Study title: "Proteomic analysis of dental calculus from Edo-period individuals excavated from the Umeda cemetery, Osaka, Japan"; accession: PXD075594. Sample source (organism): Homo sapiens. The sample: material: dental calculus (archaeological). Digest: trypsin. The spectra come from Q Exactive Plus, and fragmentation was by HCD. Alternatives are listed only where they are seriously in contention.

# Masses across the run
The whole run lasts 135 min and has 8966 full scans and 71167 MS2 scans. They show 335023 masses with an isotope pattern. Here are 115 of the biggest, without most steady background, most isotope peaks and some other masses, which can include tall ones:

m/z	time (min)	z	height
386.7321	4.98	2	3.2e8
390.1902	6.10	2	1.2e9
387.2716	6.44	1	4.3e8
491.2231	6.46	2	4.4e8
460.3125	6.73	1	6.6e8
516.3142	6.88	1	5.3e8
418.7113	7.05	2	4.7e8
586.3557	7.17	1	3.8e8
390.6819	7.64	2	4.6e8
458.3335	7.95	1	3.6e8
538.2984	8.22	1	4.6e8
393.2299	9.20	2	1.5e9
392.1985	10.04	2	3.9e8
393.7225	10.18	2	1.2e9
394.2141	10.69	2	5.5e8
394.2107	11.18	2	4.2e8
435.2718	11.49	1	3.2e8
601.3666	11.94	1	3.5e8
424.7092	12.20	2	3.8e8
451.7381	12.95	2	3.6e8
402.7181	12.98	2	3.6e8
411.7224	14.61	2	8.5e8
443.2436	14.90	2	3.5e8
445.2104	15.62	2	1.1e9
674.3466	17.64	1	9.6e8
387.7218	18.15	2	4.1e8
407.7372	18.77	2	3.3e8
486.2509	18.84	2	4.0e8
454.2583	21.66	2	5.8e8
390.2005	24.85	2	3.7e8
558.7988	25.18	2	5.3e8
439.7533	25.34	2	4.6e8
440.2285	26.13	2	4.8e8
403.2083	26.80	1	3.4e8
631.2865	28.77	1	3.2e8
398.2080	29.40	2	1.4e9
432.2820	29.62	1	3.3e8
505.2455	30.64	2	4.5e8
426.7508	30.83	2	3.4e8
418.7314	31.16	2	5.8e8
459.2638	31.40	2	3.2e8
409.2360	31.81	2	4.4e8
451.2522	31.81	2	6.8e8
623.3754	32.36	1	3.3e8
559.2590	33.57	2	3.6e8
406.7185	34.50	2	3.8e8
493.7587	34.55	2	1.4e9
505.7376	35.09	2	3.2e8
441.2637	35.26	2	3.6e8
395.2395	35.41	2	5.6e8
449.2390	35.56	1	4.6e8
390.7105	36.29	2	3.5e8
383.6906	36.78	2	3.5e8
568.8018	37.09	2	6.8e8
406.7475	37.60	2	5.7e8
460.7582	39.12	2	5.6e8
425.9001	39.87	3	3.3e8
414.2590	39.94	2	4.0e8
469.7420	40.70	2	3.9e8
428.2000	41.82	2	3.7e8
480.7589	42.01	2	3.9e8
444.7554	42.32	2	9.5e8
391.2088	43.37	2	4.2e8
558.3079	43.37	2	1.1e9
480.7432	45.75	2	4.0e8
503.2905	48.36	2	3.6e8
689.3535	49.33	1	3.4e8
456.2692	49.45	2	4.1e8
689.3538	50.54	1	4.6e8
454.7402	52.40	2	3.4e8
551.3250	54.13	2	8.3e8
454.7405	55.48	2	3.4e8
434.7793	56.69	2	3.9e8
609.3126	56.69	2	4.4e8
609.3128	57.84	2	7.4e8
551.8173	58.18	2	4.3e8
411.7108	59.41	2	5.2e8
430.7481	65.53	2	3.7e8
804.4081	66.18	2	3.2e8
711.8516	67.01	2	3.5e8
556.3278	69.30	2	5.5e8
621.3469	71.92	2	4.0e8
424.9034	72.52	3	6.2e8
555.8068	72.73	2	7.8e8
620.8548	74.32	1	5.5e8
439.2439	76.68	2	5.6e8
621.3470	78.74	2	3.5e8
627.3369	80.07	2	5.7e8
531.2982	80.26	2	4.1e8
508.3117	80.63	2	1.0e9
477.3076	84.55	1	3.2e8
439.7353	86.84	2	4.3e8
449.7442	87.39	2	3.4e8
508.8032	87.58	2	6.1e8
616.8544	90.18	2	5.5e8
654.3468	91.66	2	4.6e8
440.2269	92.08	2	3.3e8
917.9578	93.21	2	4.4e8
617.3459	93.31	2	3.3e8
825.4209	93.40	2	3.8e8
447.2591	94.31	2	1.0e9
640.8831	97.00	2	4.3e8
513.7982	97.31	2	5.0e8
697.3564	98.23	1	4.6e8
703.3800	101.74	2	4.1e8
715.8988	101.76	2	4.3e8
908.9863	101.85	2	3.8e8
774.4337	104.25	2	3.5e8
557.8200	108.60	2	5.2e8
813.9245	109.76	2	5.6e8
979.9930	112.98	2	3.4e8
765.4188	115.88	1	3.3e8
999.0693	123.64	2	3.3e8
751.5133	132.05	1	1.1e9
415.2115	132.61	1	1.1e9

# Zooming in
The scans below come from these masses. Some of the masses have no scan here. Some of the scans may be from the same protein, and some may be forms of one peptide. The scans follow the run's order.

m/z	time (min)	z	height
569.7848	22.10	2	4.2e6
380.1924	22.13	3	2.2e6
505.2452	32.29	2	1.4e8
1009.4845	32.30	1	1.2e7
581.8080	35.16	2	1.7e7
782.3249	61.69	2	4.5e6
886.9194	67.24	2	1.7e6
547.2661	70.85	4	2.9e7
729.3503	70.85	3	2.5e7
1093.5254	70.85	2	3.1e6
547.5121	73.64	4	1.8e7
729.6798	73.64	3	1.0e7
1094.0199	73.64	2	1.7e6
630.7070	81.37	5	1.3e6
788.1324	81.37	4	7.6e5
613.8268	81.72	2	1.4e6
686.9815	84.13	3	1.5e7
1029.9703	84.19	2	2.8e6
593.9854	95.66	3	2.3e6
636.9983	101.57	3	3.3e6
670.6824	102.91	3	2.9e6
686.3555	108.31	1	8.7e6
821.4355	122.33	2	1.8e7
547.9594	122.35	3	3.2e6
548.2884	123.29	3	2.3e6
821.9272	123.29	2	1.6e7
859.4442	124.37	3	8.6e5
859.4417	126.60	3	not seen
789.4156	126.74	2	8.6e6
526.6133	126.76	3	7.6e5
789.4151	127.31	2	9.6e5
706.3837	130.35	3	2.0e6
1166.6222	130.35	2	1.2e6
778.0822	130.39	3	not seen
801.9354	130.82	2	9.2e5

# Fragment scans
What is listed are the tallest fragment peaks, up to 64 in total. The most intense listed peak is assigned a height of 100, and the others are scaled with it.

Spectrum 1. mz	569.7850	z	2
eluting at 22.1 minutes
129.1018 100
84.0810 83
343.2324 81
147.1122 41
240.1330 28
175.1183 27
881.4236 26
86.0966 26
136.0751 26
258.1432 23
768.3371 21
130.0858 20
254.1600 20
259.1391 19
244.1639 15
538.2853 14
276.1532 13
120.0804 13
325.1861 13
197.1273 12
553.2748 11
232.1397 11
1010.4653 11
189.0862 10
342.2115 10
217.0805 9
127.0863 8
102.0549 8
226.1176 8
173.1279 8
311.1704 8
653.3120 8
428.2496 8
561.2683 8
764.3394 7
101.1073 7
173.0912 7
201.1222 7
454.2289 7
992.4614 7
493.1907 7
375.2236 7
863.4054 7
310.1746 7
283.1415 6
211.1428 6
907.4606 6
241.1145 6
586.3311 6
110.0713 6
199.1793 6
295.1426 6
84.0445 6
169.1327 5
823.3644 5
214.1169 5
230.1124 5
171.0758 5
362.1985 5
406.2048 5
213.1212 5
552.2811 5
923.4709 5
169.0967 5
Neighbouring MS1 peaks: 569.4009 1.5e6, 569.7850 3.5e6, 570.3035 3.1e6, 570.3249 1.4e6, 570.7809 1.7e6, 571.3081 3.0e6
Best hit: KQ[+0.9840]IN[+0.9840]DYVEK
Chance of being right: 99%
Source protein: Alpha-1-antitrypsin (SERPINA1, P01009)
Fragment matches: {"y1": 147.1122, "y2": 276.1532, "y3": 375.2236, "y4": 538.2853, "y5": 653.3120, "y6": 768.3371, "y7": 881.4236, "y8": 1010.4653, "b2": 258.1432, "b6": 764.3394, "b7": 863.4054, "b8": 992.4614, "y1-H2O": 129.1018, "y1-NH3": 130.0858, "b2-H2O": 240.1330, "b2-NH3": 241.1145, "a1": 101.1073, "a3": 343.2324, "parent-NH3^2+": 561.2683, "int(N[+0.9840]DYV)": 493.1907, "Imm-E-H2O": 84.0445, "Imm-K-NH3": 84.0810, "Imm-L/I": 86.0966, "Imm-E": 102.0549, "Imm-Y": 136.0751}

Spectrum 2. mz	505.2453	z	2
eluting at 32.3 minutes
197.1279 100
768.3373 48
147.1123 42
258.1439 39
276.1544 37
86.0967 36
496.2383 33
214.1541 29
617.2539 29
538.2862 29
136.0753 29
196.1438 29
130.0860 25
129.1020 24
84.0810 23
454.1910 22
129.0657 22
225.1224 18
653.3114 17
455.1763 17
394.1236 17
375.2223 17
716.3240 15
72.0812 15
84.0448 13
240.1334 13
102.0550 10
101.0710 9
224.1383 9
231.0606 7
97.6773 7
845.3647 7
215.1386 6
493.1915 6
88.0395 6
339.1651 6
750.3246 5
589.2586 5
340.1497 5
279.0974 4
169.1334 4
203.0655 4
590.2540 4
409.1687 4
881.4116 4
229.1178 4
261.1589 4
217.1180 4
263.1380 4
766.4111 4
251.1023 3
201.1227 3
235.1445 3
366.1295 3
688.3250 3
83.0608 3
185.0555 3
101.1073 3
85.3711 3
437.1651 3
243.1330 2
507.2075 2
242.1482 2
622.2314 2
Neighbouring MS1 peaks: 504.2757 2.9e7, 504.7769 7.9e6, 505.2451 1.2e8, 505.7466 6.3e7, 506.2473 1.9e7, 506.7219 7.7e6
Relative to scan 1, this peptide measures about 129.08 Da lighter. The peaks in common include scan 1's y1, y2, y3, y4, y5 and y6.
Best hit: QIN[+0.9840]DYVEK
Chance of being right: 99%
Source protein: Alpha-1-antitrypsin (SERPINA1, P01009)
Fragment matches: {"y1": 147.1123, "y2": 276.1544, "y3": 375.2223, "y4": 538.2862, "y5": 653.3114, "y6": 768.3373, "b2": 242.1482, "y1-H2O": 129.1020, "y1-NH3": 130.0860, "y2-H2O": 258.1439, "y6-H2O": 750.3246, "b2-H2O": 224.1383, "b2-NH3": 225.1224, "b3-H2O": 339.1651, "b3-NH3": 340.1497, "b4-H2O": 454.1910, "b4-NH3": 455.1763, "b5-H2O": 617.2539, "b6-H2O": 716.3240, "b7-H2O": 845.3647, "a1": 101.0710, "a2": 214.1541, "parent-H2O^2+": 496.2383, "int(IN[+0.9840]-CO)": 201.1227, "int(N[+0.9840]D-CO)": 203.0655, "int(IN[+0.9840])": 229.1178, "int(N[+0.9840]D)": 231.0606, "int(YV-CO)": 235.1445, "int(DY-CO)": 251.1023, "int(YV)": 263.1380, "int(DY)": 279.0974, "int(N[+0.9840]DY)": 394.1236, "int(N[+0.9840]DYV)": 493.1915, "int(IN[+0.9840]DY)": 507.2075, "Imm-V": 72.0812, "Imm-E-H2O": 84.0448, "Imm-K-NH3": 84.0810, "Imm-L/I": 86.0967, "Imm-D": 88.0395, "Imm-K": 101.1073, "Imm-E": 102.0550, "Imm-Y": 136.0753}

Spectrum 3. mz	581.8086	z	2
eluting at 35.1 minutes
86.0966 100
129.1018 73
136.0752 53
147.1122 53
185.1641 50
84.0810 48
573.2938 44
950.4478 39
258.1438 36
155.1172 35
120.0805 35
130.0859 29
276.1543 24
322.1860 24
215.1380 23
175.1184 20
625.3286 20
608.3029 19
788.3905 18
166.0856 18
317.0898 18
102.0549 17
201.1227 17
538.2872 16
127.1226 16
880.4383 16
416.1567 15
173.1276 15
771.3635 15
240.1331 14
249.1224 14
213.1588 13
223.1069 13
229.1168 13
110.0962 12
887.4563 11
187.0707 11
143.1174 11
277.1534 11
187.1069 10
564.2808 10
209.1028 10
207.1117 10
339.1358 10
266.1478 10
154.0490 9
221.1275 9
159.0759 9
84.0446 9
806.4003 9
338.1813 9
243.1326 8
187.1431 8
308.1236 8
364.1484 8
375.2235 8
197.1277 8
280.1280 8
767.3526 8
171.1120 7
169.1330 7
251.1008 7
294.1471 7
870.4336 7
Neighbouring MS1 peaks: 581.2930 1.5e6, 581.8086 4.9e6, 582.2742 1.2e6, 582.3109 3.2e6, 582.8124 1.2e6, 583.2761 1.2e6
Compared with scan 1, the neutral mass is about 24.05 Da heavier. Shared peaks include scan 1's y1, y2, y3 and y4. Shifted by that mass: scan 1's b6 to 788.3905, b7 to 887.4563.
Best hit: [+26.0157]-KQINDYVEK
Chance of being right: 85%
Other candidates: something else - 15%
Source protein: Alpha-1-antitrypsin (SERPINA1, P01009)
Fragment matches: {"y1": 147.1122, "y2": 276.1543, "y3": 375.2235, "y4": 538.2872, "y6": 767.3526, "y7": 880.4383, "b1": 155.1172, "b5": 625.3286, "b6": 788.3905, "b7": 887.4563, "y1-H2O": 129.1018, "y1-NH3": 130.0859, "y2-H2O": 258.1438, "b2-NH3": 266.1478, "b5-NH3": 608.3029, "b6-NH3": 771.3635, "b7-NH3": 870.4336, "a1": 127.1226, "parent-NH3^2+": 573.2938, "int(VE-CO)": 201.1227, "int(VE)": 229.1168, "Imm-E-H2O": 84.0446, "Imm-K-NH3": 84.0810, "Imm-L/I": 86.0966, "Imm-E": 102.0549, "Imm-Y": 136.0752}

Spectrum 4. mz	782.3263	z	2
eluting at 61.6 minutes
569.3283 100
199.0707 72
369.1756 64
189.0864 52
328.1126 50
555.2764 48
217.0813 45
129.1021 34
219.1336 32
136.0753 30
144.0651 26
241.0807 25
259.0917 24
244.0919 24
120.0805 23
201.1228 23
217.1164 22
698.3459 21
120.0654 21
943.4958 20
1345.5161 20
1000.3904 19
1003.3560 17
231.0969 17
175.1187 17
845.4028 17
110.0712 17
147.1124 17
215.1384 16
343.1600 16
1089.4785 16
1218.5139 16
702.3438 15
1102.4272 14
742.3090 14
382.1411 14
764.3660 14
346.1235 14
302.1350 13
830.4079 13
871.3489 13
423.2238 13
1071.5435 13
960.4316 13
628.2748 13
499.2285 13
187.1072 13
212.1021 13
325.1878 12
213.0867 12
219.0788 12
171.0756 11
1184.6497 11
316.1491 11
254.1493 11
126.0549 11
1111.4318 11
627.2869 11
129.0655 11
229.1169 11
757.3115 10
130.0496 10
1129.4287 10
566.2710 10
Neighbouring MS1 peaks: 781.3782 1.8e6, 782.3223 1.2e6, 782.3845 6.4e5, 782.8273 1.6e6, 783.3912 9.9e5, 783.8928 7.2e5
Best hit: DTEEEDFHVDQVT
Chance of being right: 99%
Source protein: Alpha-1-antitrypsin (SERPINA1, P01009)
Fragment matches: {"y1": 120.0654, "y2": 219.1336, "y6": 698.3459, "y7": 845.4028, "y8": 960.4316, "y9": 1089.4785, "y10": 1218.5139, "b2": 217.0813, "b3": 346.1235, "b8": 1003.3560, "b9": 1102.4272, "b11": 1345.5161, "y2-H2O": 201.1228, "b2-H2O": 199.0707, "b3-H2O": 328.1126, "a2": 189.0864, "int(VDQ)": 343.1600, "int(DFHV)": 499.2285, "Imm-H": 110.0712, "Imm-F": 120.0805}

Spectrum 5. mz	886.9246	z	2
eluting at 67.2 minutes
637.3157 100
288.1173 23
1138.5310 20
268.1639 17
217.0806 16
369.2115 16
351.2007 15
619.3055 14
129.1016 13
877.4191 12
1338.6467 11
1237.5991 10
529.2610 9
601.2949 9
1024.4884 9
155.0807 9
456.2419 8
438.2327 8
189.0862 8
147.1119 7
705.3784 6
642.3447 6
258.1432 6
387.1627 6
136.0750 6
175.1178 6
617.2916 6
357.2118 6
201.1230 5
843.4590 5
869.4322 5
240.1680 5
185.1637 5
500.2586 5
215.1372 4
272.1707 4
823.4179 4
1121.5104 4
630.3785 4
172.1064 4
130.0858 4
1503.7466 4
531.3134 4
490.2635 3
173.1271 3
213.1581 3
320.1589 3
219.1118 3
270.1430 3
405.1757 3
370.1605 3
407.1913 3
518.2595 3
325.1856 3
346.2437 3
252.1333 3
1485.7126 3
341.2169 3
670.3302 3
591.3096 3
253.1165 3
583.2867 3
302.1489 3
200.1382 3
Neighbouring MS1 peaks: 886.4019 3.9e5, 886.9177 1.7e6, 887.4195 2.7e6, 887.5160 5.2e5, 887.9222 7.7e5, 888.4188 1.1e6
Best hit: SEAFTVNFGDTEEAKK
Chance of being right: 99%
Source protein: Alpha-1-antitrypsin (SERPINA1, P01009)
Fragment matches: {"y1": 147.1119, "y3": 346.2437, "y6": 705.3784, "y8": 877.4191, "y9": 1024.4884, "y10": 1138.5310, "y11": 1237.5991, "y11^2+": 619.3055, "y12": 1338.6467, "y13": 1485.7126, "b2": 217.0806, "b3": 288.1173, "y1-H2O": 129.1016, "y1-NH3": 130.0858, "y10-NH3": 1121.5104, "b6-H2O": 617.2916, "a2": 189.0862, "int(AFT-H2O)": 302.1489, "int(AFT)": 320.1589}

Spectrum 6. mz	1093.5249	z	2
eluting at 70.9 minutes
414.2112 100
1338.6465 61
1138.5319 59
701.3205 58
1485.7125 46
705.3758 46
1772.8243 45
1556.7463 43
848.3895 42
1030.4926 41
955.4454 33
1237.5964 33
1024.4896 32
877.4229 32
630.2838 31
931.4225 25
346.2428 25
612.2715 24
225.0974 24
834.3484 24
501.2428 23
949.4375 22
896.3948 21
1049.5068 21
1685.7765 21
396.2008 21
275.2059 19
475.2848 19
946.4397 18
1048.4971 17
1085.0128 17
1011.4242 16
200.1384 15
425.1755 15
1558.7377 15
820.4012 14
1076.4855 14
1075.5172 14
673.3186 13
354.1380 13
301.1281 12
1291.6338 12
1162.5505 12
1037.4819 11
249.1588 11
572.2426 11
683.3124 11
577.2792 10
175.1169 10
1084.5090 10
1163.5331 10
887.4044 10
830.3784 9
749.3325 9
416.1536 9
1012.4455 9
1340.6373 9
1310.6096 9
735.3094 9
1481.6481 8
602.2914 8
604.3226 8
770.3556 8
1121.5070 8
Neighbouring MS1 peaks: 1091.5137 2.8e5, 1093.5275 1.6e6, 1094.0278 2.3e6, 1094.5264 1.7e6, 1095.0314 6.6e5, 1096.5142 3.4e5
Compared with scan 5, the neutral mass is about 413.20 Da heavier. Shared peaks include that scan's y3, y6, y8, y9, y10, y11, y12 and y13. Shifted by that mass: scan 5's b2 to 630.2838 (b5 here), b3 to 701.3205 (b6 here).
Best hit: LYHSEAFTVNFGDTEEAKK
Chance of being right: 99%
Source protein: Alpha-1-antitrypsin (SERPINA1, P01009)
Fragment matches: {"y2": 275.2059, "y3": 346.2428, "y4": 475.2848, "y5": 604.3226, "y6": 705.3758, "y7": 820.4012, "y8": 877.4229, "y9": 1024.4896, "y10": 1138.5319, "y11": 1237.5964, "y12": 1338.6465, "y13": 1485.7125, "y14": 1556.7463, "y16": 1772.8243, "y17^2+": 955.4454, "b3": 414.2112, "b4": 501.2428, "b5": 630.2838, "b6": 701.3205, "b7": 848.3895, "b8": 949.4375, "b9": 1048.4971, "b10": 1162.5505, "b13": 1481.6481, "y10-NH3": 1121.5070, "y17-H2O^2+": 946.4397, "b3-H2O": 396.2008, "b5-H2O": 612.2715, "b6-H2O": 683.3124, "b7-H2O": 830.3784, "b8-H2O": 931.4225, "b9-H2O": 1030.4926, "a2": 249.1588, "a5": 602.2914, "parent-H2O^2+": 1084.5090, "parent-NH3^2+": 1085.0128, "int(AK)": 200.1384, "int(HS)": 225.0974, "int(YH)": 301.1281, "int(HSE)": 354.1380, "int(HSEA)": 425.1755, "b9 isotope": 1049.5068}

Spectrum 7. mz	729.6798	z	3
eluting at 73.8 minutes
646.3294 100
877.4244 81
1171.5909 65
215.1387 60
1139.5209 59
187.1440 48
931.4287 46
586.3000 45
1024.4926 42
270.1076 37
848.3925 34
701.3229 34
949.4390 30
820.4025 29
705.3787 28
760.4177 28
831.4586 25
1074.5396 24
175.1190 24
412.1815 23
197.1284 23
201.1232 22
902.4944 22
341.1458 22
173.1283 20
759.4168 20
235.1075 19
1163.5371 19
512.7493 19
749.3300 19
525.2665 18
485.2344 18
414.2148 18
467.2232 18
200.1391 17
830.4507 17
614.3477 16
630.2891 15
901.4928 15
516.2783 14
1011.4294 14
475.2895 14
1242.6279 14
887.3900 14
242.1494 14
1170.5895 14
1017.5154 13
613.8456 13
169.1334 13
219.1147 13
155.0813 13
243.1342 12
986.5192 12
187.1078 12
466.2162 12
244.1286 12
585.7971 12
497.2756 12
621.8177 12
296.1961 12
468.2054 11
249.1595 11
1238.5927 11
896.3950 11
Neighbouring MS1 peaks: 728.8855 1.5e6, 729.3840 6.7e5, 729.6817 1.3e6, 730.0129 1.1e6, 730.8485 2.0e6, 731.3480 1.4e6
Relative to scan 6, the neutral mass is about 0.98 Da heavier. The peaks in common include scan 6's b6, b7, b8, y4, y6, y7, y8 and y9. Shifted by that mass: that scan's b10 to 1163.5371, y10 to 1139.5209, y11 to 1238.5927.
Best hit: LYHSEAFTVN[+0.9840]FGDTEEAKK
Chance of being right: 99%
Source protein: Alpha-1-antitrypsin (SERPINA1, P01009)
Fragment matches: {"y4": 475.2895, "y6": 705.3787, "y7": 820.4025, "y8": 877.4244, "y9": 1024.4926, "y9^2+": 512.7493, "y10": 1139.5209, "y11": 1238.5927, "b3": 414.2148, "b5": 630.2891, "b6": 701.3229, "b7": 848.3925, "b8": 949.4390, "b10": 1163.5371, "b8-H2O": 931.4287, "b8-H2O^2+": 466.2162, "a2": 249.1595}

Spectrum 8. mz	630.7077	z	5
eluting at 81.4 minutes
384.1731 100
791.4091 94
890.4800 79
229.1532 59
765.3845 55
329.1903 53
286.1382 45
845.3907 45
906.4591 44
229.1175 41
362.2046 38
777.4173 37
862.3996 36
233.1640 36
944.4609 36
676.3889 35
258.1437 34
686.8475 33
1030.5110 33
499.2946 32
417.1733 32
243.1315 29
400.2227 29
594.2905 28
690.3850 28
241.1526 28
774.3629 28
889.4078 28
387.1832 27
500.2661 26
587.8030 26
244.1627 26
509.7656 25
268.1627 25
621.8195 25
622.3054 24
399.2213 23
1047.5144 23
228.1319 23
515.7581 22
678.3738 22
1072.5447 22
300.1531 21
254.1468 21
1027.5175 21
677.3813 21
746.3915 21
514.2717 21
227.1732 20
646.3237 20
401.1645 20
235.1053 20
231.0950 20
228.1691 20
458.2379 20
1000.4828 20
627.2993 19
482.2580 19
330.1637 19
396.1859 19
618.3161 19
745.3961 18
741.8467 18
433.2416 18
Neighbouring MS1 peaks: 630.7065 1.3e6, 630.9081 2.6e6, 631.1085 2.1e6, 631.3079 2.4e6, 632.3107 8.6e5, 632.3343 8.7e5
Best hit: GKWERPFEVKDTEEEDFHVDQ[+0.9840]VTTVK
Chance of being right: 85%
Other candidates: something else - 15%
Source protein: Alpha-1-antitrypsin (SERPINA1, P01009)
Fragment matches: {"y6": 676.3889, "y7": 791.4091, "y8": 890.4800, "y9^2+": 514.2717, "y10^2+": 587.8030, "y13^2+": 774.3629, "y15^2+": 889.4078, "b8": 1030.5110, "b8^2+": 515.7581, "b11^2+": 686.8475, "b11^3+": 458.2379, "y2-H2O": 228.1691, "y2-NH3": 229.1532, "parent-NH3^5+": 627.2993, "int(Q[+0.9840]VT)": 330.1637}

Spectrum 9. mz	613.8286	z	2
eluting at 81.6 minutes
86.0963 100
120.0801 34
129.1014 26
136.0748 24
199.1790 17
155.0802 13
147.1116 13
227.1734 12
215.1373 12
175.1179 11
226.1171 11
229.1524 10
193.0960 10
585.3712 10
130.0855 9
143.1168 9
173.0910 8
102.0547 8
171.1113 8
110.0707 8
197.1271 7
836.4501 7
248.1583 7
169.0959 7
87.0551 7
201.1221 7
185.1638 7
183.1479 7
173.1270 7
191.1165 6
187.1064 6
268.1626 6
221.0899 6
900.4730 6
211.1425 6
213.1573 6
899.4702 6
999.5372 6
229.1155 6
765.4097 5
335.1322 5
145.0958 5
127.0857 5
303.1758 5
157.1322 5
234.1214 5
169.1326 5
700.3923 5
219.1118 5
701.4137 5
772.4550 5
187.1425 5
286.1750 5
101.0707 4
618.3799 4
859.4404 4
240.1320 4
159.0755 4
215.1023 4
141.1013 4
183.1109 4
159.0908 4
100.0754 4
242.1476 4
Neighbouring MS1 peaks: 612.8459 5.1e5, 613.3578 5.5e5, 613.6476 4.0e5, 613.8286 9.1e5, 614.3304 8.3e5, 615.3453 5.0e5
Best hit: ATAFAM[+15.9949]LSLGTK
Chance of being right: 99%
Source protein: Alpha-1-antitrypsin (SERPINA1, P01009)
Fragment matches: {"y1": 147.1116, "y2": 248.1583, "y6": 618.3799, "y7": 765.4097, "y8": 836.4501, "b2": 173.0910, "y1-H2O": 129.1014, "y1-NH3": 130.0855, "y7-CH4SO": 701.4137, "y8-CH4SO": 772.4550, "b2-H2O": 155.0802, "b3-H2O": 226.1171, "a2": 145.0958, "Imm-L/I": 86.0963, "Imm-F": 120.0801}

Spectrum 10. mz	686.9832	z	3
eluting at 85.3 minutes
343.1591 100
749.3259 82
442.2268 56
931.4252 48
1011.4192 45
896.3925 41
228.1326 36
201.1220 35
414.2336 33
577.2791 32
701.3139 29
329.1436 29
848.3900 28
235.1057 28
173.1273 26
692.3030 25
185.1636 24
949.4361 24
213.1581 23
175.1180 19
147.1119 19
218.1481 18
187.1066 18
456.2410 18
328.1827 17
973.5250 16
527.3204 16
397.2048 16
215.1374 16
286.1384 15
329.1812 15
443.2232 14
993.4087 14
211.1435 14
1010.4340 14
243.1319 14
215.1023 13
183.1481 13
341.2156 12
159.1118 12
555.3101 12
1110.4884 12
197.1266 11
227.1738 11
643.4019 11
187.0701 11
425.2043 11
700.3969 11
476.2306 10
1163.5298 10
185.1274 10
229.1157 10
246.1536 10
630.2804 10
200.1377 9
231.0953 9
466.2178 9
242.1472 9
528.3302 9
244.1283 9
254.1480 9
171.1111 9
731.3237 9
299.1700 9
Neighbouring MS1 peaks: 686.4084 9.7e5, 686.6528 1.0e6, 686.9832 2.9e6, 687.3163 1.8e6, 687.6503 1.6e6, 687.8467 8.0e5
Against scan 7, the neutral mass is about 128.09 Da lighter. The peaks in common include that scan's b5, b6, b7, b8 and b10. Shifted by that mass: scan 7's y6 to 577.2791 (y5 here), y7 to 692.3030 (y6 here), y8 to 749.3259 (y7 here), y9 to 896.3925 (y8 here), y10 to 1011.4192 (y9 here).
Best hit: LYHSEAFTVN[+0.9840]FGDTEEAK
Chance of being right: 98%
Source protein: Alpha-1-antitrypsin (SERPINA1, P01009)
Fragment matches: {"y1": 147.1119, "y2": 218.1481, "y4": 476.2306, "y5": 577.2791, "y6": 692.3030, "y7": 749.3259, "y8": 896.3925, "y9": 1011.4192, "y10": 1110.4884, "b5": 630.2804, "b6": 701.3139, "b7": 848.3900, "b8": 949.4361, "b10": 1163.5298, "y2-H2O": 200.1377, "y2-NH3": 201.1220, "y3-H2O": 329.1812, "y9-H2O": 993.4087, "b8-H2O": 931.4252, "b8-H2O^2+": 466.2178}

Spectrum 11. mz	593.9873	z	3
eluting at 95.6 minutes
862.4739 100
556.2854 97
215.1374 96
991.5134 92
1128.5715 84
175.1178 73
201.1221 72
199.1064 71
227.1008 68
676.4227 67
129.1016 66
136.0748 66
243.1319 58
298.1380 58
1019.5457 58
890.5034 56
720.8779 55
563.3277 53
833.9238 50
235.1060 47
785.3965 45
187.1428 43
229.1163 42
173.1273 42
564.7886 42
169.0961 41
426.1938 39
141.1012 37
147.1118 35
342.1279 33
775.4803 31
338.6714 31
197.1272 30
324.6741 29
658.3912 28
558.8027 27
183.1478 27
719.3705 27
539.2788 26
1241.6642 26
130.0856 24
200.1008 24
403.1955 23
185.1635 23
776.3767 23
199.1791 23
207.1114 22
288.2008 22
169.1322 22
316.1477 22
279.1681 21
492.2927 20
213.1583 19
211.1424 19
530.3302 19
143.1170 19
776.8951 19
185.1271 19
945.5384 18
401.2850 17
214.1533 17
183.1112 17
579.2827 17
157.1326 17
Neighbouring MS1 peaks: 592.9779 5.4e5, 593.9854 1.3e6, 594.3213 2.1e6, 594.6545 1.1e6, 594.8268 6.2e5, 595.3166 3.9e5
Best hit: IPEAQIHEGFQELLR
Chance of being right: 99%
Source protein: Alpha-1-antitrypsin (SERPINA1, P01009)
Fragment matches: {"y1": 175.1178, "y2": 288.2008, "y3": 401.2850, "y4": 530.3302, "y7": 862.4739, "y8": 991.5134, "y9": 1128.5715, "y9^2+": 564.7886, "y10": 1241.6642, "y12^2+": 720.8779, "y13^2+": 785.3965, "y14^2+": 833.9238, "y14^3+": 556.2854, "b2": 211.1424, "b5": 539.2788, "a2": 183.1478, "int(PEA)": 298.1380, "int(PEAQ)": 426.1938}

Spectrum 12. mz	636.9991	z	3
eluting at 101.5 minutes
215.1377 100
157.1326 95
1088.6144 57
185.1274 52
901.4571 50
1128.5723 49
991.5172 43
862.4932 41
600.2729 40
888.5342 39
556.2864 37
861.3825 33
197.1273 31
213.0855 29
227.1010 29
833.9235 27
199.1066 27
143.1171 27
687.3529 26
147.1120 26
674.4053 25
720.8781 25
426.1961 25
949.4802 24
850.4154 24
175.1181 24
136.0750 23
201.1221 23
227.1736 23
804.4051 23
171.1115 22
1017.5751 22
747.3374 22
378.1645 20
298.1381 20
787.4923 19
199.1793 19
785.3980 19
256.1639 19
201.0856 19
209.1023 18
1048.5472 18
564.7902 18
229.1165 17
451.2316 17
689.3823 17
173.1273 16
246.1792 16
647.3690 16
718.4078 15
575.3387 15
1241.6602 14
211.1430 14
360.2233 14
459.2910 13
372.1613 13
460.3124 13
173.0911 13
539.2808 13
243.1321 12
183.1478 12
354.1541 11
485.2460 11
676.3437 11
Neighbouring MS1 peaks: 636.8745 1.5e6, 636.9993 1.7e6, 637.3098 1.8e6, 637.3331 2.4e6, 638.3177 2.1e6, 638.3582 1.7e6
Compared with scan 11, this peptide measures about 129.04 Da heavier. The peaks in common include that scan's y8, y9, y9^2+, y10, y12^2+, y13^2+, y14^2+ and y14^3+.
Best hit: EIPEAQIHEGFQELLR
Chance of being right: 99%
Source protein: Alpha-1-antitrypsin (SERPINA1, P01009)
Fragment matches: {"y1": 175.1181, "y8": 991.5172, "y9": 1128.5723, "y9^2+": 564.7902, "y10": 1241.6602, "y12^2+": 720.8781, "y13^2+": 785.3980, "y14^2+": 833.9235, "y14^3+": 556.2864, "b2": 243.1321, "a2": 215.1377, "int(PEA)": 298.1381, "int(PEAQ)": 426.1961, "int(PEAQI)": 539.2808}

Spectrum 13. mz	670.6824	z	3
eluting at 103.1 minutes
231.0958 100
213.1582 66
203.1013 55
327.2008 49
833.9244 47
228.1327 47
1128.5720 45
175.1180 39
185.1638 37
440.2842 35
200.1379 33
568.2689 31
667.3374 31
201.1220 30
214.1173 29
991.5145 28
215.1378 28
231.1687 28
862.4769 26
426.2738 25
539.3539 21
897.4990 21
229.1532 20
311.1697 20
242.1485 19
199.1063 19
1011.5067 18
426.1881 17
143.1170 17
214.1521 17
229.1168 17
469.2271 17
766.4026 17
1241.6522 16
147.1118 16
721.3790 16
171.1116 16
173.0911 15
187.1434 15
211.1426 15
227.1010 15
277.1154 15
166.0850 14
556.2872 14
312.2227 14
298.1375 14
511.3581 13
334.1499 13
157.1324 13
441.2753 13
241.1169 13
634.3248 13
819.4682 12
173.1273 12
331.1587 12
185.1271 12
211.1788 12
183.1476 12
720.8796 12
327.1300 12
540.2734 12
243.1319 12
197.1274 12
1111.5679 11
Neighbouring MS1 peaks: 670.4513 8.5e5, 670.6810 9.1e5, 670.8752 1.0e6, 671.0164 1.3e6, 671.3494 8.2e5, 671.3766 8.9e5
Against scan 12, this peptide measures about 101.05 Da heavier. The peaks in common include that scan's y1, y8, y9, y10, y12^2+, y14^2+ and y14^3+.
Best hit: TEIPEAQIHEGFQELLR
Chance of being right: 99%
Source protein: Alpha-1-antitrypsin (SERPINA1, P01009)
Fragment matches: {"y1": 175.1180, "y7": 862.4769, "y8": 991.5145, "y9": 1128.5720, "y10": 1241.6522, "y12^2+": 720.8796, "y14^2+": 833.9244, "y14^3+": 556.2872, "b2": 231.0958, "a2": 203.1013, "int(PEA)": 298.1375, "int(EIPE)": 469.2271, "y12^2+ isotope": 721.3790}

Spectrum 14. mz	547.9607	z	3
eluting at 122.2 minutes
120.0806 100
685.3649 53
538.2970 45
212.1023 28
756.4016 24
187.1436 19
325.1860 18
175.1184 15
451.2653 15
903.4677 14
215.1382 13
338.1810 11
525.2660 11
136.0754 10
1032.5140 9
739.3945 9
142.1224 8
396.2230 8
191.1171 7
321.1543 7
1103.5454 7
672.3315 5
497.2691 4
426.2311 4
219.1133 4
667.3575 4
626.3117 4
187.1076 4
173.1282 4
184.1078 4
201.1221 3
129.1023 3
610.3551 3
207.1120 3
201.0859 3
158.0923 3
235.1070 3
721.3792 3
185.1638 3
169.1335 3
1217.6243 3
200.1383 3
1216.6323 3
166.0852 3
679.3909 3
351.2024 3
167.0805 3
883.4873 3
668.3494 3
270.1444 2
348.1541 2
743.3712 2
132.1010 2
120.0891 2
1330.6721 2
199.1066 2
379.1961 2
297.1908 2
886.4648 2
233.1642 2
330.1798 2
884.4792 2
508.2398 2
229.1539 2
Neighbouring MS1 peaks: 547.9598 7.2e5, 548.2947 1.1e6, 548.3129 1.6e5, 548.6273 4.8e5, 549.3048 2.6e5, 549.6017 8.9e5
Best hit: ITPNLAEFAFSLYR
Chance of being right: 99%
Source protein: Alpha-1-antitrypsin (SERPINA1, P01009)
Fragment matches: {"y1": 175.1184, "y2": 338.1810, "y3": 451.2653, "y4": 538.2970, "y5": 685.3649, "y6": 756.4016, "y7": 903.4677, "y8": 1032.5140, "y9": 1103.5454, "y10": 1216.6323, "y11": 1330.6721, "b2": 215.1382, "b4": 426.2311, "b6": 610.3551, "b7": 739.3945, "b8": 886.4648, "y1-NH3": 158.0923, "y2-NH3": 321.1543, "y5-H2O": 667.3575, "b7-H2O": 721.3792, "a2": 187.1436, "int(SL-CO)": 173.1282, "int(PN-CO)": 184.1078, "int(FA-CO)": 191.1171, "int(TP)": 199.1066, "int(AE)": 201.0859, "int(SL)": 201.1221, "int(FS-CO)": 207.1120, "int(PN)": 212.1023, "int(FA)": 219.1133, "int(FS)": 235.1070, "int(PNL)": 325.1860, "int(AEF)": 348.1541, "int(PNLA)": 396.2230, "int(PNLAE)": 525.2660, "int(PNLAEF)": 672.3315, "Imm-F": 120.0806, "Imm-Y": 136.0754}

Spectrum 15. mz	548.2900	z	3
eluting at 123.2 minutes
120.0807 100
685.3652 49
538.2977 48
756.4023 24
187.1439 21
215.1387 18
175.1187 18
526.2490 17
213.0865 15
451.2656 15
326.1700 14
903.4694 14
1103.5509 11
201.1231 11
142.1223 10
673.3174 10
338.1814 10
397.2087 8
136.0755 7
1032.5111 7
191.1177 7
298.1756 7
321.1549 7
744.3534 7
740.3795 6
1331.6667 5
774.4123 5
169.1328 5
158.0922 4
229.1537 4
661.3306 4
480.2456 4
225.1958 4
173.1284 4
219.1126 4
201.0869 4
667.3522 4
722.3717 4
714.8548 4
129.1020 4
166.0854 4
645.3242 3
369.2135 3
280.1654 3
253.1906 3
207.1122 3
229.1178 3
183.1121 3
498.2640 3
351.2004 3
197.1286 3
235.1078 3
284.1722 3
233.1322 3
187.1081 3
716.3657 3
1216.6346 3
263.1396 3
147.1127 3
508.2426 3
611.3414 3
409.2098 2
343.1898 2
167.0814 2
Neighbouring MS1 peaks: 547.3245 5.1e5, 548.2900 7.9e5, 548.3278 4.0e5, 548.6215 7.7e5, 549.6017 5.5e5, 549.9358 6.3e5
Compared with scan 14, this peptide measures about 0.99 Da heavier. The peaks in common include that scan's y3, y4, y5, y6, y7, y8, y9 and y10. Shifted by that mass: scan 14's b6 to 611.3414, b7 to 740.3795, y11 to 1331.6667.
Best hit: ITPN[+0.9840]LAEFAFSLYR
Chance of being right: 98%
Source protein: Alpha-1-antitrypsin (SERPINA1, P01009)
Fragment matches: {"y1": 175.1187, "y2": 338.1814, "y3": 451.2656, "y4": 538.2977, "y5": 685.3652, "y5^2+": 343.1898, "y6": 756.4023, "y7": 903.4694, "y8": 1032.5111, "y9": 1103.5509, "y10": 1216.6346, "y11": 1331.6667, "y12^2+": 714.8548, "b2": 215.1387, "b6": 611.3414, "b7": 740.3795, "y1-NH3": 158.0922, "y2-NH3": 321.1549, "y5-H2O": 667.3522, "y8-NH3^2+": 508.2426, "b2-H2O": 197.1286, "b4-H2O": 409.2098, "b7-H2O": 722.3717, "a2": 187.1439, "int(SL-CO)": 173.1284, "int(SL-H2O)": 183.1121, "int(FA-CO)": 191.1177, "int(AE)": 201.0869, "int(SL)": 201.1231, "int(FS-CO)": 207.1122, "int(PN[+0.9840])": 213.0865, "int(FA)": 219.1126, "int(N[+0.9840]L)": 229.1178, "int(FS)": 235.1078, "int(PN[+0.9840]L)": 326.1700, "int(PN[+0.9840]LA)": 397.2087, "int(PN[+0.9840]LAE)": 526.2490, "int(PN[+0.9840]LAEF)": 673.3174, "Imm-F": 120.0807, "Imm-Y": 136.0755}

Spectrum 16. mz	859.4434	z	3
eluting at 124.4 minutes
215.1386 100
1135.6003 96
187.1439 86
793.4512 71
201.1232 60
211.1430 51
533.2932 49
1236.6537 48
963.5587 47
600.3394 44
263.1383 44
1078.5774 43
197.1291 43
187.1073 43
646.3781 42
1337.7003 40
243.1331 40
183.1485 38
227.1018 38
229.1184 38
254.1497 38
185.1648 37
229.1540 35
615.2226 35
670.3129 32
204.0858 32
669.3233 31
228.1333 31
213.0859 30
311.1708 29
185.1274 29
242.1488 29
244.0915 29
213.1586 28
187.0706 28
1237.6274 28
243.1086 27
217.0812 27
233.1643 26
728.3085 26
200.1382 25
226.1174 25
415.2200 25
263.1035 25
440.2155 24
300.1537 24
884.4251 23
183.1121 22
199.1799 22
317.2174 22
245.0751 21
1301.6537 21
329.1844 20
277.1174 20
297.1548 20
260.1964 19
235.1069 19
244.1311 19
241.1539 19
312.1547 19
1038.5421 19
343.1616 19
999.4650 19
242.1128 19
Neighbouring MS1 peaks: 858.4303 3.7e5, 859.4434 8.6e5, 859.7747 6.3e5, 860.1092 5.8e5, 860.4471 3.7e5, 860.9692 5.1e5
Best hit: TLNQPDSQLQLTTGN[+0.9840]GLFLSEGLK with an M+1 precursor
Chance of being right: 55%
Other candidates: TLNQPDSQLQ[+0.9840]LTTGN[+0.9840]GLFLSEGLK - 25%; TLNQPDSQ[+0.9840]LQLTTGN[+0.9840]GLFLSEGLK - 5%; something else - 15%
Source protein: Alpha-1-antitrypsin (SERPINA1, P01009)
Fragment matches for the first candidate: {"y2": 260.1964, "y3": 317.2174, "y5": 533.2932, "y6": 646.3781, "y7": 793.4512, "y9": 963.5587, "y10": 1078.5774, "y11": 1135.6003, "y12": 1236.6537, "y13": 1337.7003, "y23^2+": 1237.6274, "b2": 215.1386, "b3": 329.1844, "b6": 669.3233, "b8": 884.4251, "b2-H2O": 197.1291, "b3-H2O": 311.1708, "b3-NH3": 312.1547, "b4-NH3": 440.2155, "a2": 187.1439, "int(LS-H2O)": 183.1121, "int(EG)": 187.0706, "int(LN-CO)": 200.1382, "int(LS)": 201.1232, "int(PD)": 213.0859, "int(SE)": 217.0812, "int(QP)": 226.1174, "int(LN)": 228.1333, "int(QL)": 242.1488, "int(NQ)": 243.1086, "int(EGL)": 300.1537, "int(GN[+0.9840]GL)": 343.1616}

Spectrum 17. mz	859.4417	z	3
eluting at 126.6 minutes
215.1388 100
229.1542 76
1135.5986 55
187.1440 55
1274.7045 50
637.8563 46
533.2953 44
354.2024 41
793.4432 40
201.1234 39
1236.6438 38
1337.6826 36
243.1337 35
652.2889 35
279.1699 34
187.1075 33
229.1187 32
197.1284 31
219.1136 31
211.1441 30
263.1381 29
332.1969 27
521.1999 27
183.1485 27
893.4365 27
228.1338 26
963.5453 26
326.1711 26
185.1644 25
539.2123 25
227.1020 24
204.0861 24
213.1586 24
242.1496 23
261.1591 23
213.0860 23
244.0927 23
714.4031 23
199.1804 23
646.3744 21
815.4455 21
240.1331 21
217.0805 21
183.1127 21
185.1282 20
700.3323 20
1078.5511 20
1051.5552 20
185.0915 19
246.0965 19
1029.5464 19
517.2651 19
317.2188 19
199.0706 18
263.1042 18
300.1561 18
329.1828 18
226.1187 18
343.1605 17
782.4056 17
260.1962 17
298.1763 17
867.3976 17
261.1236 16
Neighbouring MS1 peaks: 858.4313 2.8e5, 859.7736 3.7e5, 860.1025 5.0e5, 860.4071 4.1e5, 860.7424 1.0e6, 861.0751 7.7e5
Best hit: TLNQPDSQ[+0.9840]LQLTTGN[+0.9840]GLFLSEGLK
Chance of being right: 30%
Other candidates: TLNQPDSQLQ[+0.9840]LTTGN[+0.9840]GLFLSEGLK - 25%; TLNQ[+0.9840]PDSQLQLTTGN[+0.9840]GLFLSEGLK - 20%; TLNQPDSQLQLTTGN[+0.9840]GLFLSEGLK with an M+1 precursor - 5%; something else - 20%
Source protein: Alpha-1-antitrypsin (SERPINA1, P01009)
Fragment matches for the first candidate: {"y2": 260.1962, "y3": 317.2188, "y5": 533.2953, "y6": 646.3744, "y7": 793.4432, "y9": 963.5453, "y11": 1135.5986, "y12": 1236.6438, "y13": 1337.6826, "b2": 215.1388, "b3": 329.1828, "b2-H2O": 197.1284, "b6-NH3": 652.2889, "a2": 187.1440, "int(EGL)": 300.1561, "int(GN[+0.9840]GL)": 343.1605}

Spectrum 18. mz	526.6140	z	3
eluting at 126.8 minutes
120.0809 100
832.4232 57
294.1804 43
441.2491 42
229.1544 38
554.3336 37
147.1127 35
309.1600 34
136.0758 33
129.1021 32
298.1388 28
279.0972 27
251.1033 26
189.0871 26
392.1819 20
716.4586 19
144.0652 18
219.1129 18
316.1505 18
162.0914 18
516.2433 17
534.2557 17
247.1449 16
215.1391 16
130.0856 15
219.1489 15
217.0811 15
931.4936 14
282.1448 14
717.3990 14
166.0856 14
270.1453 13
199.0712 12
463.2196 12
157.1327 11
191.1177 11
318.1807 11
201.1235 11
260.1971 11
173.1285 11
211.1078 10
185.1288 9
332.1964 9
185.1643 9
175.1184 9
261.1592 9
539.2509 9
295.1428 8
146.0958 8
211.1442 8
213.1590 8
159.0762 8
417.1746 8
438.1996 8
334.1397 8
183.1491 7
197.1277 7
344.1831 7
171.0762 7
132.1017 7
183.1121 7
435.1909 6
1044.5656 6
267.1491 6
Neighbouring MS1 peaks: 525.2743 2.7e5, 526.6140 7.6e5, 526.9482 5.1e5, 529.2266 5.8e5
Best hit: DTVFALVN[+0.9840]YIFFK
Chance of being right: 99%
Source protein: Alpha-1-antitrypsin (SERPINA1, P01009)
Fragment matches: {"y1": 147.1127, "y2": 294.1804, "y3": 441.2491, "y4": 554.3336, "y5": 717.3990, "y6": 832.4232, "y7": 931.4936, "y8": 1044.5656, "b2": 217.0811, "b3": 316.1505, "b4": 463.2196, "b5": 534.2557, "y1-H2O": 129.1021, "y1-NH3": 130.0856, "b2-H2O": 199.0712, "b3-H2O": 298.1388, "b5-H2O": 516.2433, "a2": 189.0871, "int(AL-CO)": 157.1327, "int(TV-CO)": 173.1285, "int(TV-H2O)": 183.1121, "int(AL)": 185.1288, "int(LV-CO)": 185.1643, "int(FA-CO)": 191.1177, "int(TV)": 201.1235, "int(LV)": 213.1590, "int(FA)": 219.1129, "int(VF-CO)": 219.1489, "int(VF)": 247.1449, "int(N[+0.9840]Y-CO)": 251.1033, "int(IF)": 261.1592, "int(FF-CO)": 267.1491, "int(N[+0.9840]Y)": 279.0972, "int(FF)": 295.1428, "int(VFA)": 318.1807, "int(FAL)": 332.1964, "int(N[+0.9840]YI)": 392.1819, "int(N[+0.9840]YIF)": 539.2509, "Imm-F": 120.0809, "Imm-Y": 136.0758}

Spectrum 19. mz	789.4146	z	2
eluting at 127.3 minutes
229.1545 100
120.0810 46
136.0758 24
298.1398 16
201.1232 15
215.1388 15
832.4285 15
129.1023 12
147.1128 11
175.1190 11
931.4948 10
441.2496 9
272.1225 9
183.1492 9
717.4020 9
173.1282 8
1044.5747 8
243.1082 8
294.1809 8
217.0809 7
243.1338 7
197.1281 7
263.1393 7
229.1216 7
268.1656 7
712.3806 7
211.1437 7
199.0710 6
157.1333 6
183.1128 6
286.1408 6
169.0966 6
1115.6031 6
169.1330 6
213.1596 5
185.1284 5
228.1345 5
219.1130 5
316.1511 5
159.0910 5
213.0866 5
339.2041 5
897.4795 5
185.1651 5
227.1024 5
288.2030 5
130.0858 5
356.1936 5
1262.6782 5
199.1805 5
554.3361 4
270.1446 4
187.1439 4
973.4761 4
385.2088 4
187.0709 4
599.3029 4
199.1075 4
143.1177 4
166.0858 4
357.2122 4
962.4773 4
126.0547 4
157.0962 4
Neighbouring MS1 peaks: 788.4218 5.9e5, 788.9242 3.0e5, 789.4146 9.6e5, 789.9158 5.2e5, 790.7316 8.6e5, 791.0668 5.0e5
Same neutral mass as scan 18, at another charge. The peaks in common include scan 18's y1, y2, y3, y4, y5, y6, y7 and y8.
Best hit: DTVFALVN[+0.9840]YIFFK
Chance of being right: 99%
Source protein: Alpha-1-antitrypsin (SERPINA1, P01009)
Fragment matches: {"y1": 147.1128, "y2": 294.1809, "y3": 441.2496, "y4": 554.3361, "y5": 717.4020, "y6": 832.4285, "y7": 931.4948, "y8": 1044.5747, "y9": 1115.6031, "y10": 1262.6782, "b2": 217.0809, "b3": 316.1511, "y1-H2O": 129.1023, "y1-NH3": 130.0858, "b2-H2O": 199.0710, "b3-H2O": 298.1398, "Imm-F": 120.0810, "Imm-Y": 136.0758}

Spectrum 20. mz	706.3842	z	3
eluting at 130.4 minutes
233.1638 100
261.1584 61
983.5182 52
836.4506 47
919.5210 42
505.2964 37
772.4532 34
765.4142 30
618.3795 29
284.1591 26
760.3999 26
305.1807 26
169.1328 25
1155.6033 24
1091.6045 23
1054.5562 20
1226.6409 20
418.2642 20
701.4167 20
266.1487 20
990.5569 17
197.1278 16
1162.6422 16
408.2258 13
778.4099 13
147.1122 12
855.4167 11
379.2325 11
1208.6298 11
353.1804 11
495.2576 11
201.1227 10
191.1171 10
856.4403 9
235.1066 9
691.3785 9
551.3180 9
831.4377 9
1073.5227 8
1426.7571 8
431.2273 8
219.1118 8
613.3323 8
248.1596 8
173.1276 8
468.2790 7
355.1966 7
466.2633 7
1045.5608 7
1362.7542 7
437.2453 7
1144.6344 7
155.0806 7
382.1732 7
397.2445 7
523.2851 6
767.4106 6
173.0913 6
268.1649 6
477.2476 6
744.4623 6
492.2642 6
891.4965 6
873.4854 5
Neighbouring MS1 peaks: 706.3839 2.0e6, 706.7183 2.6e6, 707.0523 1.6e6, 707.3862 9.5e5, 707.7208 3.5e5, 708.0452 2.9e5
Compared with scan 9, the neutral mass is about 890.49 Da heavier. Recurring here: that scan's y1, y2, y6, y7 and y8.
Best hit: IFFSPVSIATAFAM[+15.9949]LSLGTK
Chance of being right: 99%
Source protein: Alpha-1-antitrypsin (SERPINA1, P01009)
Fragment matches: {"y1": 147.1122, "y2": 248.1596, "y3": 305.1807, "y4": 418.2642, "y5": 505.2964, "y6": 618.3795, "y7": 765.4142, "y8": 836.4506, "y9": 983.5182, "y9^2+": 492.2642, "y10": 1054.5562, "y11": 1155.6033, "y12": 1226.6409, "y14": 1426.7571, "b2": 261.1584, "b3": 408.2258, "b4": 495.2576, "b6": 691.3785, "b7": 778.4099, "b8": 891.4965, "y4-NH3^2+": 201.1227, "y7-CH4SO": 701.4167, "y8-CH4SO": 772.4532, "y9-CH4SO": 919.5210, "y10-CH4SO": 990.5569, "y11-CH4SO": 1091.6045, "y12-CH4SO": 1162.6422, "y12-H2O": 1208.6298, "y14-CH4SO": 1362.7542, "b4-H2O": 477.2476, "b7-H2O": 760.3999, "b8-H2O": 873.4854, "b10-H2O": 1045.5608, "a2": 233.1638, "int(AT-H2O)": 155.0806, "int(PV-CO)": 169.1328, "int(AT)": 173.0913, "int(AF-CO)": 191.1171, "int(PV)": 197.1278, "int(AF)": 219.1118, "int(FS)": 235.1066, "int(SPV-H2O)": 266.1487, "int(SPV)": 284.1591, "int(FFS)": 382.1732, "int(PVSI)": 397.2445, "int(FSPV)": 431.2273, "int(PVSIA)": 468.2790}

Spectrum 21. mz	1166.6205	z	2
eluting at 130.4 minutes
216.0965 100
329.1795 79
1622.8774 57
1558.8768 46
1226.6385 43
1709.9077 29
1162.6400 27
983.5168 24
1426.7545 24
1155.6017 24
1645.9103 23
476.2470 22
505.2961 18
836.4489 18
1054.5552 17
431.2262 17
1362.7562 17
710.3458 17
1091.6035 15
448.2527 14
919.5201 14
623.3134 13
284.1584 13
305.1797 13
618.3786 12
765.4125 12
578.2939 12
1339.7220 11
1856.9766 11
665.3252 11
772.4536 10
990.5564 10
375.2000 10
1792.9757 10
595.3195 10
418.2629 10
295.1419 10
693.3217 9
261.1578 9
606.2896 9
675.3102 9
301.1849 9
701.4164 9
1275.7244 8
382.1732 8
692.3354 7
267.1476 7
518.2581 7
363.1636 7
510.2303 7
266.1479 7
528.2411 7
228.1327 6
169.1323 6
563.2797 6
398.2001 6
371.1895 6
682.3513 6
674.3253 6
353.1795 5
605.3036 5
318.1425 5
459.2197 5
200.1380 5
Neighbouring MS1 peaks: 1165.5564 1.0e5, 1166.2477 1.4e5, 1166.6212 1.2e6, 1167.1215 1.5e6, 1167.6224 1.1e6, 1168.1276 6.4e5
Against scan 20, the neutral mass is about 215.10 Da heavier. The two peak together, so the shorter may have broken off the longer in the ion source. Shared peaks include that scan's y6, y7, y8, y9, y10, y11, y12 and y14. Shifted by that mass: that scan's b2 to 476.2470 (b4 here), b3 to 623.3134 (b5 here), b4 to 710.3458 (b6 here).
Best hit: TNIFFSPVSIATAFAM[+15.9949]LSLGTK
Chance of being right: 99%
Source protein: Alpha-1-antitrypsin (SERPINA1, P01009)
Fragment matches: {"y3": 305.1797, "y4": 418.2629, "y5": 505.2961, "y6": 618.3786, "y7": 765.4125, "y8": 836.4489, "y9": 983.5168, "y10": 1054.5552, "y11": 1155.6017, "y12": 1226.6385, "y13": 1339.7220, "y14": 1426.7545, "y16": 1622.8774, "y17": 1709.9077, "y18": 1856.9766, "b2": 216.0965, "b3": 329.1795, "b4": 476.2470, "b5": 623.3134, "b6": 710.3458, "y7-CH4SO": 701.4164, "y8-CH4SO": 772.4536, "y9-CH4SO": 919.5201, "y10-CH4SO": 990.5564, "y11-CH4SO": 1091.6035, "y12-CH4SO": 1162.6400, "y13-CH4SO": 1275.7244, "y14-CH4SO": 1362.7562, "y16-CH4SO": 1558.8768, "y17-CH4SO": 1645.9103, "y18-CH4SO": 1792.9757, "b4-NH3": 459.2197, "b5-H2O": 605.3036, "b5-NH3": 606.2896, "b6-H2O": 692.3354, "b6-NH3": 693.3217, "a3": 301.1849, "a4": 448.2527, "a5": 595.3195, "a6": 682.3513, "int(NI-CO)": 200.1380, "int(NI)": 228.1327, "int(IF)": 261.1578, "int(SPV-H2O)": 266.1479, "int(FF-CO)": 267.1476, "int(SPV)": 284.1584, "int(FF)": 295.1419, "int(SPVS)": 371.1895, "int(NIF)": 375.2000, "int(FFS)": 382.1732, "int(FSPV)": 431.2262}

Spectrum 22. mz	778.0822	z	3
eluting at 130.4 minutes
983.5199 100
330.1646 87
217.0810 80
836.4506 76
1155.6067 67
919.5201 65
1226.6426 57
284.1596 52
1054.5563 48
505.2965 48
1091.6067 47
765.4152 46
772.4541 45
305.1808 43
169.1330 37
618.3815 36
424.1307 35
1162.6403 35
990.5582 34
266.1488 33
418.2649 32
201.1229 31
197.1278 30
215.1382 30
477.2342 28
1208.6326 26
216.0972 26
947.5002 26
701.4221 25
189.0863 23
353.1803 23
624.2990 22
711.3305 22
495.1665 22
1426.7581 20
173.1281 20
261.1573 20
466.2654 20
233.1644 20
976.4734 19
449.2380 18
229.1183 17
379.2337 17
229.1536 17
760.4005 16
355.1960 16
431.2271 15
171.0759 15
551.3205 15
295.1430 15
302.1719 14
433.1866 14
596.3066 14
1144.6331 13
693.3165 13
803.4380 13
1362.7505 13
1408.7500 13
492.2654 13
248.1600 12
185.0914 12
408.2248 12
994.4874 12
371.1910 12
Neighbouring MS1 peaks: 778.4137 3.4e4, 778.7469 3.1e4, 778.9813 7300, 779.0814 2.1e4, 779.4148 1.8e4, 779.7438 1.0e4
The same neutral mass as scan 21, in a different charge state and at about the same time. Shared peaks include scan 21's y6, y7, y8, y9, y10, y11, y12 and y14.
Best hit: TNIFFSPVSIATAFAM[+15.9949]LSLGTK
Chance of being right: 99%
Source protein: Alpha-1-antitrypsin (SERPINA1, P01009)
Fragment matches: {"y2": 248.1600, "y3": 305.1808, "y4": 418.2649, "y5": 505.2965, "y6": 618.3815, "y7": 765.4152, "y8": 836.4506, "y9": 983.5199, "y9^2+": 492.2654, "y10": 1054.5563, "y11": 1155.6067, "y12": 1226.6426, "y14": 1426.7581, "b2": 216.0972, "y4-NH3^2+": 201.1229, "y7-CH4SO": 701.4221, "y8-CH4SO": 772.4541, "y9-CH4SO": 919.5201, "y10-CH4SO": 990.5582, "y11-CH4SO": 1091.6067, "y12-CH4SO": 1162.6403, "y12-H2O": 1208.6326, "y14-CH4SO": 1362.7505, "y14-H2O": 1408.7500, "b6-NH3": 693.3165, "b9-NH3": 976.4734, "int(SPV-H2O)": 266.1488, "int(SPV)": 284.1596, "int(SPVS)": 371.1910, "int(IFF)": 408.2248, "int(FSPV)": 431.2271}

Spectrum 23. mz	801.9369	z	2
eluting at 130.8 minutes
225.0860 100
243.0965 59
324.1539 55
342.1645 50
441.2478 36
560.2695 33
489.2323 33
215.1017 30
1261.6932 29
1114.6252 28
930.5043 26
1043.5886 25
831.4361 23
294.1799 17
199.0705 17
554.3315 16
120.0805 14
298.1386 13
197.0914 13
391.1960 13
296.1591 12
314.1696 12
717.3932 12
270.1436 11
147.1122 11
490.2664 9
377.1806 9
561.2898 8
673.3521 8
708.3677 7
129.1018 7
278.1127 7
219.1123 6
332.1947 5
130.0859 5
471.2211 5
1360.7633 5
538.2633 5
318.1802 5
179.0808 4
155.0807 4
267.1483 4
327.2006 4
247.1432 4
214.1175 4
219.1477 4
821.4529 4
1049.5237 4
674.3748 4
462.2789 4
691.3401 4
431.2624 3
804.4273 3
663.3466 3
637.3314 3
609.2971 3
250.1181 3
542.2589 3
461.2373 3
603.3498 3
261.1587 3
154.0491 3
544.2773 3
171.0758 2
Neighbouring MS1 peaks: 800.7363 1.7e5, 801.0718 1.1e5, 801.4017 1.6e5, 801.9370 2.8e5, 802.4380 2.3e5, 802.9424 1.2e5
Relative to scan 18, the neutral mass is about 25.04 Da heavier. The peaks in common include that scan's y1, y2, y3, y4 and y5.
Best hit: [+26.0157]-DTVFALVNYIFFK
Chance of being right: 85%
Other candidates: something else - 15%
Source protein: Alpha-1-antitrypsin (SERPINA1, P01009)
Fragment matches: {"y1": 147.1122, "y2": 294.1799, "y3": 441.2478, "y4": 554.3315, "y5": 717.3932, "y6": 831.4361, "y7": 930.5043, "y8": 1043.5886, "y9": 1114.6252, "y10": 1261.6932, "y11": 1360.7633, "b2": 243.0965, "b3": 342.1645, "b4": 489.2323, "b5": 560.2695, "b6": 673.3521, "b9": 1049.5237, "y1-H2O": 129.1018, "y1-NH3": 130.0859, "b2-H2O": 225.0860, "b3-H2O": 324.1539, "b4-H2O": 471.2211, "b5-H2O": 542.2589, "a2": 215.1017, "a3": 314.1696, "a4": 461.2373, "int(VN)": 214.1175, "int(FA)": 219.1123, "int(VF-CO)": 219.1477, "int(VF)": 247.1432, "int(NY-CO)": 250.1181, "int(IF)": 261.1587, "int(NY)": 278.1127, "int(VFA)": 318.1802, "int(LVN)": 327.2006, "int(FAL)": 332.1947, "int(VNY)": 377.1806, "int(NYI)": 391.1960, "int(VFAL)": 431.2624, "int(LVNY)": 490.2664, "int(NYIF)": 538.2633, "Imm-F": 120.0805}

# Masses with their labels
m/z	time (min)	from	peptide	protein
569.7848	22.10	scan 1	KQ[+0.9840]IN[+0.9840]DYVEK	SERPINA1
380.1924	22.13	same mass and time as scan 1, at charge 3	KQ[+0.9840]IN[+0.9840]DYVEK	SERPINA1
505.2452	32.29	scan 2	QIN[+0.9840]DYVEK	SERPINA1
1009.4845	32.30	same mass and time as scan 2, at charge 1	QIN[+0.9840]DYVEK	SERPINA1
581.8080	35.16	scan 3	[+26.0157]-KQINDYVEK	SERPINA1
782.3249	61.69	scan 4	DTEEEDFHVDQVT	SERPINA1
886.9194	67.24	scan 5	SEAFTVNFGDTEEAKK	SERPINA1
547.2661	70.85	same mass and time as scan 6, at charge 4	LYHSEAFTVNFGDTEEAKK	SERPINA1
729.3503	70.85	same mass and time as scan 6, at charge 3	LYHSEAFTVNFGDTEEAKK	SERPINA1
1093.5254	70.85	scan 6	LYHSEAFTVNFGDTEEAKK	SERPINA1
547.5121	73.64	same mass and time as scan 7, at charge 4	LYHSEAFTVN[+0.9840]FGDTEEAKK	SERPINA1
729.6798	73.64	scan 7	LYHSEAFTVN[+0.9840]FGDTEEAKK	SERPINA1
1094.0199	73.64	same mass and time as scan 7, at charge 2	LYHSEAFTVN[+0.9840]FGDTEEAKK	SERPINA1
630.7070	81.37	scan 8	GKWERPFEVKDTEEEDFHVDQ[+0.9840]VTTVK	SERPINA1
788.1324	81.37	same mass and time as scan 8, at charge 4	GKWERPFEVKDTEEEDFHVDQ[+0.9840]VTTVK	SERPINA1
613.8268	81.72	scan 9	ATAFAM[+15.9949]LSLGTK	SERPINA1
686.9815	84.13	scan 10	LYHSEAFTVN[+0.9840]FGDTEEAK	SERPINA1
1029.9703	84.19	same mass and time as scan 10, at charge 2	LYHSEAFTVN[+0.9840]FGDTEEAK	SERPINA1
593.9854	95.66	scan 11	IPEAQIHEGFQELLR	SERPINA1
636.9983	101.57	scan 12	EIPEAQIHEGFQELLR	SERPINA1
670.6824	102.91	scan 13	TEIPEAQIHEGFQELLR	SERPINA1
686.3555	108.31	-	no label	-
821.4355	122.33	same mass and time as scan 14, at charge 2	ITPNLAEFAFSLYR	SERPINA1
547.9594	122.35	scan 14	ITPNLAEFAFSLYR	SERPINA1
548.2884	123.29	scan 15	ITPN[+0.9840]LAEFAFSLYR	SERPINA1
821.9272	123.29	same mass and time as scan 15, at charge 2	ITPN[+0.9840]LAEFAFSLYR	SERPINA1
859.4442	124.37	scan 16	TLNQPDSQLQLTTGN[+0.9840]GLFLSEGLK with an M+1 precursor (modification uncertain)	SERPINA1
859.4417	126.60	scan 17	TLNQPDSQ[+0.9840]LQLTTGN[+0.9840]GLFLSEGLK (modification uncertain)	SERPINA1
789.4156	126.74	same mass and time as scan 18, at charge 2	DTVFALVN[+0.9840]YIFFK	SERPINA1
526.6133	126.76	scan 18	DTVFALVN[+0.9840]YIFFK	SERPINA1
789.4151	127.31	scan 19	DTVFALVN[+0.9840]YIFFK	SERPINA1
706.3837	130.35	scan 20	IFFSPVSIATAFAM[+15.9949]LSLGTK	SERPINA1
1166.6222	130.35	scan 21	TNIFFSPVSIATAFAM[+15.9949]LSLGTK	SERPINA1
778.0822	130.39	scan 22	TNIFFSPVSIATAFAM[+15.9949]LSLGTK	SERPINA1
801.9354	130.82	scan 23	[+26.0157]-DTVFALVNYIFFK	SERPINA1

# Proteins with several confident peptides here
- Scans 1, 2, 3, 4, 5, 6, 7, 8, 9, 10, 11, 12, 13, 14, 15, 16, 17, 18, 19, 20, 21, 22 and 23: 16 peptides of Alpha-1-antitrypsin (SERPINA1, P01009). These scans cover residues 50-63, 72-93, 109-149, 161-187 and 203-241 of its 418 residues.